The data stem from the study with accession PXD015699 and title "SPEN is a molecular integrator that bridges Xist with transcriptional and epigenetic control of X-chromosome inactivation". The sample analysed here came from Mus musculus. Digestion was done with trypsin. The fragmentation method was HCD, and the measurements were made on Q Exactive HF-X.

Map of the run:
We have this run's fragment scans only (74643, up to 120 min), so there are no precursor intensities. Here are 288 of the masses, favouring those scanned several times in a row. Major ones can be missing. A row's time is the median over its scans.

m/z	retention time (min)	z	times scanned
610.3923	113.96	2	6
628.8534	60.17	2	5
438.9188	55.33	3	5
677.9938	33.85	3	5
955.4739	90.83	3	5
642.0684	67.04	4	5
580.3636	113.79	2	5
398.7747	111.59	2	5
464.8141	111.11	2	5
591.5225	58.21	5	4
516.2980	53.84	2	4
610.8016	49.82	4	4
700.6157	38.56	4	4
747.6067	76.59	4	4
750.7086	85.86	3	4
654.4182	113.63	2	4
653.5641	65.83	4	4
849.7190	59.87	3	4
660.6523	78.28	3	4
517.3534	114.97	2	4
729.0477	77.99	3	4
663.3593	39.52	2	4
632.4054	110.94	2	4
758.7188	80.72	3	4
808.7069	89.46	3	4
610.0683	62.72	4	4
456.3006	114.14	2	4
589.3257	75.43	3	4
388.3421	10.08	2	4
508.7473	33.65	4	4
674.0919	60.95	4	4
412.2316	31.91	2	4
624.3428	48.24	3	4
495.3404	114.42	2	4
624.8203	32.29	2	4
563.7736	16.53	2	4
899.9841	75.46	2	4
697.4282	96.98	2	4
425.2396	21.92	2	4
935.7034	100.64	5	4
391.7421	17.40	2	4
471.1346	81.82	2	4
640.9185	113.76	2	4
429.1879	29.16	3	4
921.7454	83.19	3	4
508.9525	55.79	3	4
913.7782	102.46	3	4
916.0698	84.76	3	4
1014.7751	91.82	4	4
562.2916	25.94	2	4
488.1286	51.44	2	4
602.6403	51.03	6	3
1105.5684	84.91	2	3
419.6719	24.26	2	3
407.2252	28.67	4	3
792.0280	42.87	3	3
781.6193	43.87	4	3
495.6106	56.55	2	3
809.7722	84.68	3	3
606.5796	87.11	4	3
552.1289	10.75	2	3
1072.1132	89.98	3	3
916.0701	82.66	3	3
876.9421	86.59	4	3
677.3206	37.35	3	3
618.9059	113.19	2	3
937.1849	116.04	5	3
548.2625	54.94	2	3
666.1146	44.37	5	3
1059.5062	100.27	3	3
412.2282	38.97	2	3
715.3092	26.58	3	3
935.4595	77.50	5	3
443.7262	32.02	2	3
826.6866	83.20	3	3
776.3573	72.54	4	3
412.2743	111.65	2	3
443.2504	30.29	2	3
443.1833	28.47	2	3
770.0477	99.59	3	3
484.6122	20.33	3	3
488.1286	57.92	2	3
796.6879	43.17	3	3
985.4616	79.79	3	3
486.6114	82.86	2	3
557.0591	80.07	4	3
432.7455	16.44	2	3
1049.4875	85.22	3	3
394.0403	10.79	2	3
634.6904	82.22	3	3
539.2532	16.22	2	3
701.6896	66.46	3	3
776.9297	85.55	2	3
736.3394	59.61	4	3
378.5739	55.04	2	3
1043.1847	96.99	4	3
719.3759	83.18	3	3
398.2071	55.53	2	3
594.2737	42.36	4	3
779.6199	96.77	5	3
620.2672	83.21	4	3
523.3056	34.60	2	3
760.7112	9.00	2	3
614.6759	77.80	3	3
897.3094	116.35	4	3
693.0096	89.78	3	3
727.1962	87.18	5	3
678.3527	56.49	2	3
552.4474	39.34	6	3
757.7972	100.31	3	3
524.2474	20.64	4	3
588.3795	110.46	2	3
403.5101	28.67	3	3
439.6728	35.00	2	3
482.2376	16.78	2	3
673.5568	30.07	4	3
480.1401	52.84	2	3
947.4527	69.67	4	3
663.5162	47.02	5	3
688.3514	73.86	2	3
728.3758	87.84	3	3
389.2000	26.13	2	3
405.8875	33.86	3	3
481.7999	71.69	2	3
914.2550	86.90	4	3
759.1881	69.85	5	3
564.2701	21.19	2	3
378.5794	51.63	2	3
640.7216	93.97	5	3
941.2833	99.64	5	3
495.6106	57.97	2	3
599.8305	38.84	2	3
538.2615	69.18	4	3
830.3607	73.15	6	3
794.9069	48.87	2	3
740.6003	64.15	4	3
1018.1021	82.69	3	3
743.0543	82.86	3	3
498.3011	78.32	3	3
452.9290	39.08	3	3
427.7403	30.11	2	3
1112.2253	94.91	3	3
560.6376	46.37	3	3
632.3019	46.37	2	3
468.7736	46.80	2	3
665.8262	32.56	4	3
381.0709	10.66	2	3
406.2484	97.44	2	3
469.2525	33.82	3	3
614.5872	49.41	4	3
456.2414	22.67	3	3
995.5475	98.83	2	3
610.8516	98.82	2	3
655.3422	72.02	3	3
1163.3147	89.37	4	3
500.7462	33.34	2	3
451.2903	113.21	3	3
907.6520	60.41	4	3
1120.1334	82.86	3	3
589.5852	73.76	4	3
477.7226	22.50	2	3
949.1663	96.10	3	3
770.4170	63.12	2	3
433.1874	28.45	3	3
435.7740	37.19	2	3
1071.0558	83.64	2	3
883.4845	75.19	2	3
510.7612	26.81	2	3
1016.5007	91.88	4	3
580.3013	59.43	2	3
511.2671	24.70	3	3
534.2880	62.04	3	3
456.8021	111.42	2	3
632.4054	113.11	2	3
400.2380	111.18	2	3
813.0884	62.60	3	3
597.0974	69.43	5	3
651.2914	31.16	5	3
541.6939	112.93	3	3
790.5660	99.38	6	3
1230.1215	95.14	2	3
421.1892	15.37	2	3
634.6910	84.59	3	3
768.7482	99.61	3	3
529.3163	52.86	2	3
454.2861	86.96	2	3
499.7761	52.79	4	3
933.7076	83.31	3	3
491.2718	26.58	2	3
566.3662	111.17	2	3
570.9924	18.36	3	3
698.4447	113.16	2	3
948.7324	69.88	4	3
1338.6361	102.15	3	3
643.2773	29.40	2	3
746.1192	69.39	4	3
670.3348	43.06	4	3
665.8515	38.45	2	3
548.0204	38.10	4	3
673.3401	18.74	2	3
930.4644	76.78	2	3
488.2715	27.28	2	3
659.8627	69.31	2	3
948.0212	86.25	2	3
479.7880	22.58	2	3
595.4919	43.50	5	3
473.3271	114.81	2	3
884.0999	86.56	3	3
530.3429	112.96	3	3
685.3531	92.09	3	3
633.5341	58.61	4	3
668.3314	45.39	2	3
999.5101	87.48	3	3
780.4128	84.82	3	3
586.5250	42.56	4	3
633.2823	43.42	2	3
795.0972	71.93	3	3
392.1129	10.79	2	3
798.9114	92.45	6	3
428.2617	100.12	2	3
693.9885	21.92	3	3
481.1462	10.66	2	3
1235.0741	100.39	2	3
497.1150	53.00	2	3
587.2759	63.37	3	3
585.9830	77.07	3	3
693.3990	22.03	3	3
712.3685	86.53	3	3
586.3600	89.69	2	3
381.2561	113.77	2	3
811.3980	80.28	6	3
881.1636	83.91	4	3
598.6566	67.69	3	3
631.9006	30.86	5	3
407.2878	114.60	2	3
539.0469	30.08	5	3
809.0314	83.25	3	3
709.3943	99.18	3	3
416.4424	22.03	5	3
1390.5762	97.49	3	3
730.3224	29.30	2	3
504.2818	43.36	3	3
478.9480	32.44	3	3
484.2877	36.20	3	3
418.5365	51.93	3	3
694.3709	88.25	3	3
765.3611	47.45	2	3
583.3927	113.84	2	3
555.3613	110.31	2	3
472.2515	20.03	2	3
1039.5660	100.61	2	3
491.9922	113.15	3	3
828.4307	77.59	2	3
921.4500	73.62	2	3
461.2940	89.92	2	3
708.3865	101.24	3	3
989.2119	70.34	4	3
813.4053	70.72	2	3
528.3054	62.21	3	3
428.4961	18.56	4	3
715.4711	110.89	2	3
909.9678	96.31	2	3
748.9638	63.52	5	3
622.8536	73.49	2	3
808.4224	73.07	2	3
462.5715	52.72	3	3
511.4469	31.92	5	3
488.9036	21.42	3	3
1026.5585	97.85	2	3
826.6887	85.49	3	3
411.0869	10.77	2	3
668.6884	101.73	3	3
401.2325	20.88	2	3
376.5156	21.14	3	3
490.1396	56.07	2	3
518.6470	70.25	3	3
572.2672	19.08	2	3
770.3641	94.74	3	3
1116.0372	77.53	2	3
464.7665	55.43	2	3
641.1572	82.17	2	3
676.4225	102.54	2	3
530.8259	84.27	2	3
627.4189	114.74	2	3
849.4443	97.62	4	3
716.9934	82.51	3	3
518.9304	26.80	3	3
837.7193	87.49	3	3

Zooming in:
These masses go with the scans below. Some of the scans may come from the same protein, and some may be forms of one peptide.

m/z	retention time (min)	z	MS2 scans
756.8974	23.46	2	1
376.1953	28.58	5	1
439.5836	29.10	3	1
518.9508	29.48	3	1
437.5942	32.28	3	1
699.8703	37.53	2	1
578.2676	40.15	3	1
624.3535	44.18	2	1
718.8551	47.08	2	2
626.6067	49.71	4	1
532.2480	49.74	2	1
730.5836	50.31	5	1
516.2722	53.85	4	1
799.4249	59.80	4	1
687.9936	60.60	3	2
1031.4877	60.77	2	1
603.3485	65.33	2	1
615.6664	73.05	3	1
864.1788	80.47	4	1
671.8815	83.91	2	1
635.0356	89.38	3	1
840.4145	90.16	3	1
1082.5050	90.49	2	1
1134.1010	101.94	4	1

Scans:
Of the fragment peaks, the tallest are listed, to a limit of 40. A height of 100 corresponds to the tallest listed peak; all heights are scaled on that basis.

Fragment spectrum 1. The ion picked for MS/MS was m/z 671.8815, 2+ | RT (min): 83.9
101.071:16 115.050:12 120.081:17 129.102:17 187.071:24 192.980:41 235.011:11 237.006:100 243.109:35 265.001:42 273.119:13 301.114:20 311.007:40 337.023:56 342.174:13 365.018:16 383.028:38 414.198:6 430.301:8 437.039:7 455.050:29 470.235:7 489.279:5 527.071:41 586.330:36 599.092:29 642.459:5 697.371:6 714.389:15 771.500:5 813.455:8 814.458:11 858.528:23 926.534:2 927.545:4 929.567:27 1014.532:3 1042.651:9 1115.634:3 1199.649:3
Best match: GGGELASEVLAVLK
Reliability: fairly confident
Ions assigned:
* 115.050 = b2
* 129.102 = y1-H2O
* 273.119 = a4
* 301.114 = b4
* 414.198 = b5
* 430.301 = y4
* 642.459 = y6
* 771.500 = y7
* 858.528 = y8
* 929.567 = y9
* 1042.651 = y10

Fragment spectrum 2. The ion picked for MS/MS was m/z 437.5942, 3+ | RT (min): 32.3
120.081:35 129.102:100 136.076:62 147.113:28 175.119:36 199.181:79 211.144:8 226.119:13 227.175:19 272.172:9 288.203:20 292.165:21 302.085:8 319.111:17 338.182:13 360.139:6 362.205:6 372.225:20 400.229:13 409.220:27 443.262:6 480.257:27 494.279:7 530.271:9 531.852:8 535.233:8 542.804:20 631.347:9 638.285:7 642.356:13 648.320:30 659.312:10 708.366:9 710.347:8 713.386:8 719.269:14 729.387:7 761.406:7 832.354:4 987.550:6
Best match: ILPSSKELAPQK
Reliability: fairly confident
Ions assigned:
* 129.102 = y1-H2O
* 147.113 = y1
* 199.181 = a2
* 227.175 = b2
* 362.205 = y10+++
* 372.225 = y3
* 443.262 = y4
* 494.279 = y9++
* 542.804 = y10++
* 987.550 = y9

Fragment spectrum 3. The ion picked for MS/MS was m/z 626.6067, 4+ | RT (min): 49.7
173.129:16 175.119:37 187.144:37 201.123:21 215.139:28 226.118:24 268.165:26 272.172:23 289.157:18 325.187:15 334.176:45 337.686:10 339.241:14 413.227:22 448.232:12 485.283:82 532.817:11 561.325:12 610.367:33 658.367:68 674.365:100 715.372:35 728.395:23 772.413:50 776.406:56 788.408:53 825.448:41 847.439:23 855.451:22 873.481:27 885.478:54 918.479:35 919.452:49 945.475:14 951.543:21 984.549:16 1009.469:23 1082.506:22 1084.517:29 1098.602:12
Best match: TLYRLPEPQKPQVKPPEDIVR
Reliability: fairly confident
Ions assigned:
* 175.119 = y1
* 187.144 = a2
* 215.139 = b2
* 413.227 = y7++
* 728.395 = y6
* 825.448 = y7
* 873.481 = b7
* 1098.602 = b9

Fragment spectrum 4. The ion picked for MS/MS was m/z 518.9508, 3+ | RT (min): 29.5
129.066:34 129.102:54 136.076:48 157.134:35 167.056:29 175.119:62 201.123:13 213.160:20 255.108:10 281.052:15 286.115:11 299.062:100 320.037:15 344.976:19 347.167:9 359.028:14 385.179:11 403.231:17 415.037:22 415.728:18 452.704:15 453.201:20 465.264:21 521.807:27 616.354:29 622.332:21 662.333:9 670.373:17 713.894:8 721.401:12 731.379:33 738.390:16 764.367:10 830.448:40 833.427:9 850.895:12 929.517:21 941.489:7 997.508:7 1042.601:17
Best match: GAGNNVLVVDGQQKR
Reliability: confident
Ions assigned:
* 129.066 = b2
* 175.119 = y1
* 286.115 = GNN internal
* 415.728 = y7++
* 465.264 = y8++
* 521.807 = y9++
* 616.354 = y5
* 713.894 = y13++
* 731.379 = y6
* 830.448 = y7
* 929.517 = y8
* 1042.601 = y9

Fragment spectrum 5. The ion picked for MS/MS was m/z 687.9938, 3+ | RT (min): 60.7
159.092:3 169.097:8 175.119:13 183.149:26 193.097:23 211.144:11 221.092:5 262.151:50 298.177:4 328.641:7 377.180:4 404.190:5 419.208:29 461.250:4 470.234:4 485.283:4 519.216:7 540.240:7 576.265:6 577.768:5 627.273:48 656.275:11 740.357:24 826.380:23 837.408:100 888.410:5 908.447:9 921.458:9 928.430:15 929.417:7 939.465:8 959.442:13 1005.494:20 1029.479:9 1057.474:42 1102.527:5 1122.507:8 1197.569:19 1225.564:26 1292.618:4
Best match: GYFQRFEEPAPLSYDSR
Reliability: confident
Ions assigned:
* 169.097 = PA internal
* 175.119 = y1
* 183.149 = PL-CO internal
* 193.097 = a2
* 211.144 = PL internal
* 221.092 = b2
* 262.151 = y2
* 298.177 = PLS internal
* 377.180 = y3
* 419.208 = y7++
* 540.240 = y4
* 576.265 = PLSYD internal
* 577.768 = b9++
* 627.273 = y5
* 740.357 = y6
* 837.408 = y7
* 908.447 = y8
* 928.430 = b7
* 1005.494 = y9
* 1029.479 = a8
* 1057.474 = b8
* 1197.569 = a10
* 1225.564 = b10

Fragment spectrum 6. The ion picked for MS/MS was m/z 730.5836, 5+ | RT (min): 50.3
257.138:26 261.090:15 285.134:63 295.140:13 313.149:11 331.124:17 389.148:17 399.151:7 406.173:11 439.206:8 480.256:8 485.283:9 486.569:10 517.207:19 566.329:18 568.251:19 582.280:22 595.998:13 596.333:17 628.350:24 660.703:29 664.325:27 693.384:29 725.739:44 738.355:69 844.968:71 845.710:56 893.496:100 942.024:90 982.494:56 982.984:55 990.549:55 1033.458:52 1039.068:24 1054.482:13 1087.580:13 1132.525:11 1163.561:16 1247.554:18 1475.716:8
Best match: MEQQPARPPQPSQPPPPPPPMPFRAPTKPPAGPK
Reliability: fairly confident
Ions assigned:
* 261.090 = b2
* 295.140 = QPS-H2O internal
* 313.149 = QPS internal
* 389.148 = b3
* 517.207 = b4
* 566.329 = y6
* 582.280 = b10++
* 595.998 = y17+++
* 596.333 = y17+++ isotope
* 628.350 = y18+++
* 660.703 = y19+++
* 738.355 = b13++
* 844.968 = y16++
* 893.496 = y17++
* 942.024 = y18++
* 990.549 = y19++
* 1039.068 = y20++
* 1163.561 = b10
* 1475.716 = b13

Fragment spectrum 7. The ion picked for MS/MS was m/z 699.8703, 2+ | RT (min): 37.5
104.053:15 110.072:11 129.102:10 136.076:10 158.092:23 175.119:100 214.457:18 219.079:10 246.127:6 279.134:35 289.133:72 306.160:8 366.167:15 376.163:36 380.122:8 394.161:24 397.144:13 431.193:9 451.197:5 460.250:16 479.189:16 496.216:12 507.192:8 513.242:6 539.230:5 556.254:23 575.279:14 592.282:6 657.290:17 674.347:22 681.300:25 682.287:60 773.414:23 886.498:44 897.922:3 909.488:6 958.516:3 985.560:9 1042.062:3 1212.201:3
Against scan 4, this peptide measures about 156.10 Da lighter. Shifted by that mass: that scan's y5 to 460.250 (y4 here), y6 to 575.279 (y5 here), y7 to 674.347 (y6 here), y8 to 773.414 (y7 here), y9 to 886.498 (y8 here).
Best match: GAGNNVLVVDGQQK
Reliability: fairly confident
Ions assigned:
* 129.102 = y1-H2O
* 158.092 = a3
* 397.144 = b5-NH3
* 460.250 = y4
* 496.216 = b6-NH3
* 513.242 = b6
* 575.279 = y5
* 674.347 = y6
* 773.414 = y7
* 886.498 = y8
* 985.560 = y9

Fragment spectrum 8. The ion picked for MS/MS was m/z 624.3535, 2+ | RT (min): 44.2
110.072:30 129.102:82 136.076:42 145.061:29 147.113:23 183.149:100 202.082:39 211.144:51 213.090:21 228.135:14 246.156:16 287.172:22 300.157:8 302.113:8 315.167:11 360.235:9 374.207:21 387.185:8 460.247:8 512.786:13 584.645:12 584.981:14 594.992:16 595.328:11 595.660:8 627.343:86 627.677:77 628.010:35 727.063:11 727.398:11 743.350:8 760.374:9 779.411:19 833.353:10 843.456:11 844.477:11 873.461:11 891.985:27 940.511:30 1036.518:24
Best match: KFQDLLVQEK
Reliability: tentative
Ions assigned:
* 129.102 = y1-H2O
* 147.113 = y1
* 387.185 = y3-NH3
* 844.477 = b7

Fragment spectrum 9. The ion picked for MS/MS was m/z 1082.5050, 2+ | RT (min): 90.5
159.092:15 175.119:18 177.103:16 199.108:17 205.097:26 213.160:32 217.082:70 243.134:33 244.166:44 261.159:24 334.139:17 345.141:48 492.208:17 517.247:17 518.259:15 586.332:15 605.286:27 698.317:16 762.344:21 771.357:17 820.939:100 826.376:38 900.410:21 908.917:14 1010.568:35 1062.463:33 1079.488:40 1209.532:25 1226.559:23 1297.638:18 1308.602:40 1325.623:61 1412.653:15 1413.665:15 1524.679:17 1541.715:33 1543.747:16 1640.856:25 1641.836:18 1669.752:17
Best match: QQAAFRDFDFVSEQFLES
Reliability: fairly confident
Ions assigned:
* 217.082 = y2-H2O
* 243.134 = LE internal
* 261.159 = FL internal
* 345.141 = SEQ internal
* 492.208 = SEQF internal
* 518.259 = EQFL internal
* 605.286 = y5-H2O
* 698.317 = b12-NH3++
* 762.344 = b13-H2O++
* 771.357 = b13++
* 826.376 = b14-H2O++
* 900.410 = b15-NH3++
* 908.917 = b15++
* 1062.463 = b9-NH3
* 1079.488 = b9
* 1209.532 = b10-NH3
* 1226.559 = b10
* 1297.638 = a11
* 1308.602 = b11-NH3
* 1325.623 = b11
* 1412.653 = b12
* 1413.665 = b12 isotope
* 1524.679 = b13-NH3
* 1541.715 = b13
* 1669.752 = b14

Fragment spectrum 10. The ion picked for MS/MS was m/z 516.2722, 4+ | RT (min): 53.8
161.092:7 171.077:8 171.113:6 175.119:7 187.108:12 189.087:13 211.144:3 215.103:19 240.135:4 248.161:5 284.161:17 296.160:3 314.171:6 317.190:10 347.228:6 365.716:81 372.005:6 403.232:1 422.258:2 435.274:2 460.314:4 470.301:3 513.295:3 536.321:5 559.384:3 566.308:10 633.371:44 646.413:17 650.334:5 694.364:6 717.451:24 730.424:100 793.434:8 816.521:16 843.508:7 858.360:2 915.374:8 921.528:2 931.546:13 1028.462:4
Best match: LGAGERDAEEIKVQPFFR
Reliability: fairly confident
Ions assigned:
* 171.113 = b2
* 175.119 = y1
* 566.308 = y4
* 650.334 = y17+++
* 694.364 = y5
* 793.434 = y6
* 921.528 = y7
* 1028.462 = b10
Probable second peptide in the scan: TSLPPTFIR (2+, m/z 516.30): b2 189.087, y3 435.274, y4 536.321, y5 633.371, y6 730.424, y7 843.508

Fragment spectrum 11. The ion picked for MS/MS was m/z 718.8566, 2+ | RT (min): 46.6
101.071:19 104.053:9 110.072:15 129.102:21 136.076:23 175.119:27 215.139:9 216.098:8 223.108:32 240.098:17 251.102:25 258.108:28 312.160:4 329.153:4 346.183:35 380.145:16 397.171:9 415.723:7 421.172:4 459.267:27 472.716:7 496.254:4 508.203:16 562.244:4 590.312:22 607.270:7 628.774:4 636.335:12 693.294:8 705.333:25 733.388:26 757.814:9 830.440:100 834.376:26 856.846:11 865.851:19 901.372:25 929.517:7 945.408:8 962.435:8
Best match: SYEQVPPPGFTSK
Reliability: confident
Ions assigned:
* 101.071 = immonium Q
* 129.102 = y1-H2O
* 136.076 = immonium Y
* 223.108 = a2
* 251.102 = b2
* 380.145 = b3
* 415.723 = y8++
* 421.172 = YEQ internal
* 496.254 = PPPGF internal
* 508.203 = b4
* 607.270 = b5
* 636.335 = y6
* 733.388 = y7
* 830.440 = y8
Probable second peptide in the scan: LTDTSKDDENHEESEALQEDMLGNR (4+, m/z 719.82): y1 175.119, b2 215.139, y3 346.183, y4 459.267, y6 705.333, y7 834.376, y8 962.435

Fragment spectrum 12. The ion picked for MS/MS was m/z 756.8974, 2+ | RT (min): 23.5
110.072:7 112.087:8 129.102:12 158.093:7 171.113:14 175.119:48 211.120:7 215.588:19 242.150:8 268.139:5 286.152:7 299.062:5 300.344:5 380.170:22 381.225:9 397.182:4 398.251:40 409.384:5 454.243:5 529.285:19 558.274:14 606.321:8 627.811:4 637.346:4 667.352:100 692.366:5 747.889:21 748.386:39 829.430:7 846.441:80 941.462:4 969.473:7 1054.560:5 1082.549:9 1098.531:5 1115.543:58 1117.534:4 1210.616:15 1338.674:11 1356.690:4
Best match: VAARPGDQSSLQQR
Reliability: confident
Ions assigned:
* 112.087 = immonium R-NH3
* 158.093 = y1-NH3
* 171.113 = b2
* 175.119 = y1
* 242.150 = b3
* 286.152 = y2-NH3
* 381.225 = b4-NH3
* 398.251 = b4
* 558.274 = y10++
* 627.811 = y11-NH3++
* 667.352 = b7
* 747.889 = precursor-H2O++
* 748.386 = precursor-NH3++
* 846.441 = y7
* 969.473 = b10
* 1054.560 = a11
* 1082.549 = b11
* 1115.543 = y10
* 1210.616 = b12
* 1338.674 = b13

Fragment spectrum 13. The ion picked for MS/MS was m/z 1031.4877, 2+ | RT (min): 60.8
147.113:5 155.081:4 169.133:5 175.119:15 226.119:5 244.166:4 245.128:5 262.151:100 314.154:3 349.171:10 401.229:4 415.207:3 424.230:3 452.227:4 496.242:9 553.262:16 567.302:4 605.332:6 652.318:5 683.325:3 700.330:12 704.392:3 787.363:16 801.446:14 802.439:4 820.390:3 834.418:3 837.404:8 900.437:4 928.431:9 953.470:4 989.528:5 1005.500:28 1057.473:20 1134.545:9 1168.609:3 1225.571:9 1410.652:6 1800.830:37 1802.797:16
The same neutral mass as scan 5, at another charge and at about the same time. The peaks in common include that scan's b7, b8, b10, y1, y2, y7 and y9.
Best match: GYFQRFEEPAPLSYDSR
Reliability: fairly confident
Ions assigned:
* 175.119 = y1
* 245.128 = y2-NH3
* 262.151 = y2
* 652.318 = b5
* 820.390 = y7-NH3
* 837.404 = y7
* 900.437 = a7
* 928.431 = b7
* 1005.500 = y9
* 1057.473 = b8
* 1134.545 = y10
* 1225.571 = b10
* 1410.652 = y12
* 1800.830 = b15

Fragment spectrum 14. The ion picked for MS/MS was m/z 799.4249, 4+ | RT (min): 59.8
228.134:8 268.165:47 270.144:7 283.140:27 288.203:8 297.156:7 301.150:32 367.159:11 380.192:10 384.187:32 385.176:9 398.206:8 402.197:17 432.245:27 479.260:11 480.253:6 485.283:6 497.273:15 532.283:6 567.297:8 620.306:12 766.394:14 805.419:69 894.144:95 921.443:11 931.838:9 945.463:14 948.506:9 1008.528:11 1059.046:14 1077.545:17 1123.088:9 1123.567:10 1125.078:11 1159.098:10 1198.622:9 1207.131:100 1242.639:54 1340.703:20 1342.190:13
Best match: NSVTLPVAPAQTSSQKRPLELEVEGMPSTK
Reliability: fairly confident
Ions assigned:
* 268.165 = PVA internal
* 283.140 = b3-H2O
* 297.156 = PAQ internal
* 301.150 = b3
* 384.187 = b4-H2O
* 385.176 = b4-NH3
* 398.206 = PAQT internal
* 402.197 = b4
* 432.245 = y4
* 497.273 = b5-H2O
* 620.306 = y6
* 805.419 = b16++
* 894.144 = y25+++
* 931.838 = y26+++
* 1008.528 = y18++
* 1059.046 = y19++
* 1123.088 = y20++
* 1198.622 = y22-NH3++
* 1207.131 = y22++
* 1242.639 = y23++
* 1340.703 = y25++

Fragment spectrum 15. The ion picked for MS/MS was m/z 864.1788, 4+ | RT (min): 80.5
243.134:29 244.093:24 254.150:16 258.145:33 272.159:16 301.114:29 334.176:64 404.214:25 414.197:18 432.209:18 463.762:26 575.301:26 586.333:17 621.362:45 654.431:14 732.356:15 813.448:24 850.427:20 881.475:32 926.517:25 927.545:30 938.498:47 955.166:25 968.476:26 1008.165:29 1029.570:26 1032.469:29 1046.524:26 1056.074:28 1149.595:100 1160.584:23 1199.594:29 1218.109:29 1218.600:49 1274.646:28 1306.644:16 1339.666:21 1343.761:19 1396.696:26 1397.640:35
Best match: GYLVTQDELDQTLEEFKAQFGDKPSEGRPR
Reliability: tentative
Ions assigned:
* 334.176 = b3
* 463.762 = y8++
* 926.517 = y8
* 1160.584 = y20++
* 1218.109 = y21++
* 1274.646 = y22++

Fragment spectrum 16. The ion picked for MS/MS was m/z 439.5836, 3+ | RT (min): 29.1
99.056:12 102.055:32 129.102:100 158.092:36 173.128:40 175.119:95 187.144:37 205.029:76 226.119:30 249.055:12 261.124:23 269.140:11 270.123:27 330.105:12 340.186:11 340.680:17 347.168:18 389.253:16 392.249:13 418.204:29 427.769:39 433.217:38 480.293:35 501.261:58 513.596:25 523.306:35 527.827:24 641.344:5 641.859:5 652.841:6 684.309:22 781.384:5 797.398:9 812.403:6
Best match: no peptide assigned

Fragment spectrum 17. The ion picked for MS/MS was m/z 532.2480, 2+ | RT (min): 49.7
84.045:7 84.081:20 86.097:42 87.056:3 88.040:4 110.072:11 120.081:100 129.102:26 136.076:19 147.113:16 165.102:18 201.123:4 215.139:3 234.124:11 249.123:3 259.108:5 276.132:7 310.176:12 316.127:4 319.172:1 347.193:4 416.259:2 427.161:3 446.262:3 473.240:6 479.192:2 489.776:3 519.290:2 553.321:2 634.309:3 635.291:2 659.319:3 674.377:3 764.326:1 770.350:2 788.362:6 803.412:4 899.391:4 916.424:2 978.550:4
Best match: FQEWYYK
Reliability: confident
Ions assigned:
* 84.045 = immonium E-H2O
* 84.081 = immonium K-NH3
* 120.081 = immonium F
* 129.102 = y1-H2O
* 136.076 = immonium Y
* 147.113 = y1
* 259.108 = b2-NH3
* 276.132 = b2
* 310.176 = y2
* 316.127 = EW internal
* 473.240 = y3
* 479.192 = EWY internal
* 659.319 = y4
* 770.350 = y5-H2O
* 788.362 = y5
* 899.391 = y6-NH3
* 916.424 = y6
Probable second peptide in the scan: NFEDIVAEK (2+, m/z 532.77): y3 347.193, y4 446.262, y6 674.377, y7 803.412

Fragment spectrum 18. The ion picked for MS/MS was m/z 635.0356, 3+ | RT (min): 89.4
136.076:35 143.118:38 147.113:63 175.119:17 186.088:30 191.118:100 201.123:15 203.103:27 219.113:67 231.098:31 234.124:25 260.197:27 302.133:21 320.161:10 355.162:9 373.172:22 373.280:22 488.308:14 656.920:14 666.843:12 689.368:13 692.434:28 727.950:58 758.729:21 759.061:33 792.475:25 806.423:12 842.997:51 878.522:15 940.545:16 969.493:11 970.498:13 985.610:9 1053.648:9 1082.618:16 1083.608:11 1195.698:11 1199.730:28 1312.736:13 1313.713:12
Best match: FATEAAITILRIDDLIK
Reliability: confident
Ions assigned:
* 147.113 = y1
* 191.118 = a2
* 203.103 = TE-CO internal
* 219.113 = b2
* 231.098 = TE internal
* 260.197 = y2
* 302.133 = ATE internal
* 320.161 = b3
* 373.172 = ATEA internal
* 373.280 = y3
* 488.308 = y4
* 656.920 = y11++
* 692.434 = y12++
* 727.950 = y13++
* 792.475 = y14++
* 842.997 = y15++
* 878.522 = y16++
* 985.610 = y8
* 1199.730 = y10

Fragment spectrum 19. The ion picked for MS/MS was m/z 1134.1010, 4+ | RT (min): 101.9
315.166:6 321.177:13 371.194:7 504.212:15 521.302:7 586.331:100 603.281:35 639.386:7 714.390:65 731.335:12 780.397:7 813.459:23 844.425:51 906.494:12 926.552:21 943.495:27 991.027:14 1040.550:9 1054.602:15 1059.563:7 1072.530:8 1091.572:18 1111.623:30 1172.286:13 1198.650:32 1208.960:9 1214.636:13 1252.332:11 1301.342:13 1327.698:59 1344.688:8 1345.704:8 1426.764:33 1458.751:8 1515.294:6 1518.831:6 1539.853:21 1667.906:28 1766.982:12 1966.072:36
Best match: YVLEQFLQQELLINITEHELVPEHVVMTKEEVTELLAR
Reliability: tentative
Ions assigned:
* 780.397 = b6
* 991.027 = y17++
* 1040.550 = y18++
* 1059.563 = y9
* 1458.751 = b24++
* 1515.294 = y26++
* 1518.831 = y13

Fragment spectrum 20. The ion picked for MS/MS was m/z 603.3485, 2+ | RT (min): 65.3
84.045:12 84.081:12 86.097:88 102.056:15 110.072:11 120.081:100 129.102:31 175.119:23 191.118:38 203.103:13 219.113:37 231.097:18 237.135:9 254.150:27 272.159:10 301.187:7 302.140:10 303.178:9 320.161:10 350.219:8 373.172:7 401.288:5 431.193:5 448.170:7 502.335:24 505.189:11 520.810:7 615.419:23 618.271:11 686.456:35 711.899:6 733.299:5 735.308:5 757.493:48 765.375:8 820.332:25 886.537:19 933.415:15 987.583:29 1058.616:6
Against scan 18, this peptide measures about 697.40 Da lighter. Recurring here: scan 18's b2 and b3. Shifted by that mass: scan 18's y10 to 502.335 (y4 here).
Best match: FATEAAITILR
Reliability: confident
Ions assigned:
* 84.045 = immonium E-H2O
* 86.097 = immonium L/I
* 102.056 = immonium E
* 120.081 = immonium F
* 175.119 = y1
* 191.118 = a2
* 203.103 = TE-CO internal
* 219.113 = b2
* 231.097 = TE internal
* 320.161 = b3
* 373.172 = ATEA internal
* 401.288 = y3
* 431.193 = b4-H2O
* 502.335 = y4
* 520.810 = y10-H2O++
* 615.419 = y5
* 686.456 = y6
* 757.493 = y7
* 886.537 = y8
* 987.583 = y9
* 1058.616 = y10

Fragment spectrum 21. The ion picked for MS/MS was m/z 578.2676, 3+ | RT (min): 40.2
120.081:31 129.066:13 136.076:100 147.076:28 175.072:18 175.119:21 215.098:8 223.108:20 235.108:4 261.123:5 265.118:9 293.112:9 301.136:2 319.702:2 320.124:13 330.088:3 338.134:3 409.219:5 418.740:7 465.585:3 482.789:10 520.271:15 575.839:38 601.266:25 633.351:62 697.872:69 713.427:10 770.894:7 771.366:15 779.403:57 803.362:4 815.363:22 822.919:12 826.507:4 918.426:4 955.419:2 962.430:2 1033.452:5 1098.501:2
Best match: NRTNDVDFSSSTFSR
Reliability: fairly confident
Ions assigned:
* 120.081 = immonium F
* 175.119 = y1
* 235.108 = b4-NH3++
* 301.136 = b5++
* 409.219 = y3
* 601.266 = b5
* 771.366 = y7
* 815.363 = b7
* 918.426 = y8
* 962.430 = b8
* 1033.452 = y9

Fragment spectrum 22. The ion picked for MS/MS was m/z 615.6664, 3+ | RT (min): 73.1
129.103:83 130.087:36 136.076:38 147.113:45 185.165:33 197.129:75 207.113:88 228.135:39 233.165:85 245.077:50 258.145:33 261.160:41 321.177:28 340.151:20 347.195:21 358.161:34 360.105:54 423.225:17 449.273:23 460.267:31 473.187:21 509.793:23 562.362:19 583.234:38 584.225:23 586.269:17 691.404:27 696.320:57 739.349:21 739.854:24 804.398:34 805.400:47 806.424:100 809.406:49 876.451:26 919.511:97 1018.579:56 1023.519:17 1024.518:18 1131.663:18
Best match: QLDEDLLVLDELKSSK
Reliability: confident
Ions assigned:
* 129.103 = y1-H2O
* 130.087 = y1-NH3
* 147.113 = y1
* 245.077 = DE internal
* 321.177 = y3
* 340.151 = b3-NH3
* 358.161 = LDE internal
* 360.105 = DED internal
* 449.273 = y4
* 473.187 = LDED internal
* 509.793 = y9++
* 562.362 = y5
* 583.234 = b5-H2O
* 584.225 = b5-NH3
* 691.404 = y6
* 696.320 = b6-H2O
* 806.424 = y7
* 809.406 = b7-H2O
* 919.511 = y8
* 1018.579 = y9
* 1131.663 = y10

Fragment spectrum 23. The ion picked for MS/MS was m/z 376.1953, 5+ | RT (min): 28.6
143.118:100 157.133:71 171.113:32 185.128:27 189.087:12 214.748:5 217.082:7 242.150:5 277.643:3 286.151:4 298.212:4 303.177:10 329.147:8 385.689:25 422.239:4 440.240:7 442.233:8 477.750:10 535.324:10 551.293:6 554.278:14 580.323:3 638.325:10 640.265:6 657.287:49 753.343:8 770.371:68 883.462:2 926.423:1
Best match: none found
Seems to contain ions of: AVAILCNHQR (3+, m/z 375.54): b2 171.113, b3 242.150, y2 303.177, y4 554.278, y5 657.287, y6 770.371, y7 883.462

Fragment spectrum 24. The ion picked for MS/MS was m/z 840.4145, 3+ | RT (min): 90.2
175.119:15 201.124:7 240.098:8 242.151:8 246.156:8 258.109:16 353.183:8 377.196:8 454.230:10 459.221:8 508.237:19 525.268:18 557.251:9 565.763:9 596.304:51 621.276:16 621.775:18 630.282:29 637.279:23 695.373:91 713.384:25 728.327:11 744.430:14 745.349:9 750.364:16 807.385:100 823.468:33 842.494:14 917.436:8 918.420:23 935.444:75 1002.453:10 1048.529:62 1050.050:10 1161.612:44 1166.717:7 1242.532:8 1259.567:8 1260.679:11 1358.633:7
Best match: QMKELDQEQEVLLQGLEMMAR
Reliability: confident
Ions assigned:
* 175.119 = y1
* 240.098 = QE-H2O internal
* 242.151 = LQ internal
* 246.156 = y2
* 258.109 = QE internal
* 377.196 = y3
* 459.221 = y8-H2O++
* 508.237 = y4
* 557.251 = b9-NH3++
* 565.763 = b9++
* 621.276 = b10-H2O++
* 621.775 = b10-NH3++
* 630.282 = b10++
* 637.279 = y5
* 728.327 = b6-NH3
* 745.349 = b6
* 750.364 = y6
* 807.385 = y7
* 917.436 = y8-H2O
* 918.420 = y8-NH3
* 935.444 = y8
* 1002.453 = b8
* 1048.529 = y9
* 1161.612 = y10
* 1242.532 = b10-NH3
* 1259.567 = b10
* 1260.679 = y11
* 1358.633 = b11

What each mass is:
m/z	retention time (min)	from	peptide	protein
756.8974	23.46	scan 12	VAARPGDQSSLQQR	Sapcd2
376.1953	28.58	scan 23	unlabelled	-
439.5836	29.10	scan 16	unlabelled	-
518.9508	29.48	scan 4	GAGNNVLVVDGQQKR	Zmym2
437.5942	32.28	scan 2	ILPSSKELAPQK	Zmym2
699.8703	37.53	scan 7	GAGNNVLVVDGQQK	Zmym2
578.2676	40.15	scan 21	NRTNDVDFSSSTFSR	Zmym2
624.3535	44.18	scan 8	KFQDLLVQEK (uncertain)	Chek2, if the peptide is right
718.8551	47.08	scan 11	SYEQVPPPGFTSK	Tjp1
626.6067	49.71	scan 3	TLYRLPEPQKPQVKPPEDIVR	Tjp1
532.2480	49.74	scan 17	FQEWYYK	Zmym2
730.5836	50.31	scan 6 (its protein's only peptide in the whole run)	MEQQPARPPQPSQPPPPPPPMPFRAPTKPPAGPK	Eaf1 (rests on one peptide)
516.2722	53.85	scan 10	LGAGERDAEEIKVQPFFR	Pkn3
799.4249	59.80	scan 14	NSVTLPVAPAQTSSQKRPLELEVEGMPSTK	Chek2
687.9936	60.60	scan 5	GYFQRFEEPAPLSYDSR	Tjp1
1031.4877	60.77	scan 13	GYFQRFEEPAPLSYDSR	Tjp1
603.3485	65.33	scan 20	FATEAAITILR	Tcp1
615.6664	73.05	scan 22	QLDEDLLVLDELKSSK	Zmym2
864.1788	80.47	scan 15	GYLVTQDELDQTLEEFKAQFGDKPSEGRPR (uncertain)	Polr2e, if the peptide is right
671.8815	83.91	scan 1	GGGELASEVLAVLK	Pkn3
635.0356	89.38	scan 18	FATEAAITILRIDDLIK	Tcp1
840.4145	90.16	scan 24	QMKELDQEQEVLLQGLEMMAR	Sapcd2
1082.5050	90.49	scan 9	QQAAFRDFDFVSEQFLES	Pkn3
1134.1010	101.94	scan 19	YVLEQFLQQELLINITEHELVPEHVVMTKEEVTELLAR (uncertain)	Polr2e, if the peptide is right

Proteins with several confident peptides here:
- Scans 1, 9 and 10: 3 peptides of Serine/threonine-protein kinase N3 (Pkn3, Q8K045). These scans cover residues 315-328, 791-808 and 861-878 of its 878 residues.
- Scans 2, 4, 7, 17, 21 and 22: 6 peptides of Zinc finger MYM-type protein 2 (Zmym2, Q9CU65). These scans cover residues 99-110, 148-162, 477-491, 757-763 and 1086-1101 of its 1376 residues.
- Scans 3, 5, 11 and 13: 3 peptides of Tight junction protein 1 (Tjp1, P39447). These scans cover residues 1126-1142, 1197-1209 and 1321-1341 of its 1745 residues.
- Scans 12 and 24: 2 peptides of Suppressor APC domain-containing protein 2 (Sapcd2, Q9D818). These scans cover residues 108-121 and 230-250 of its 391 residues.
- Scans 18 and 20: 2 peptides of T-complex protein 1 subunit alpha (Tcp1, P11983). These scans cover residues 516-532 of its 556 residues.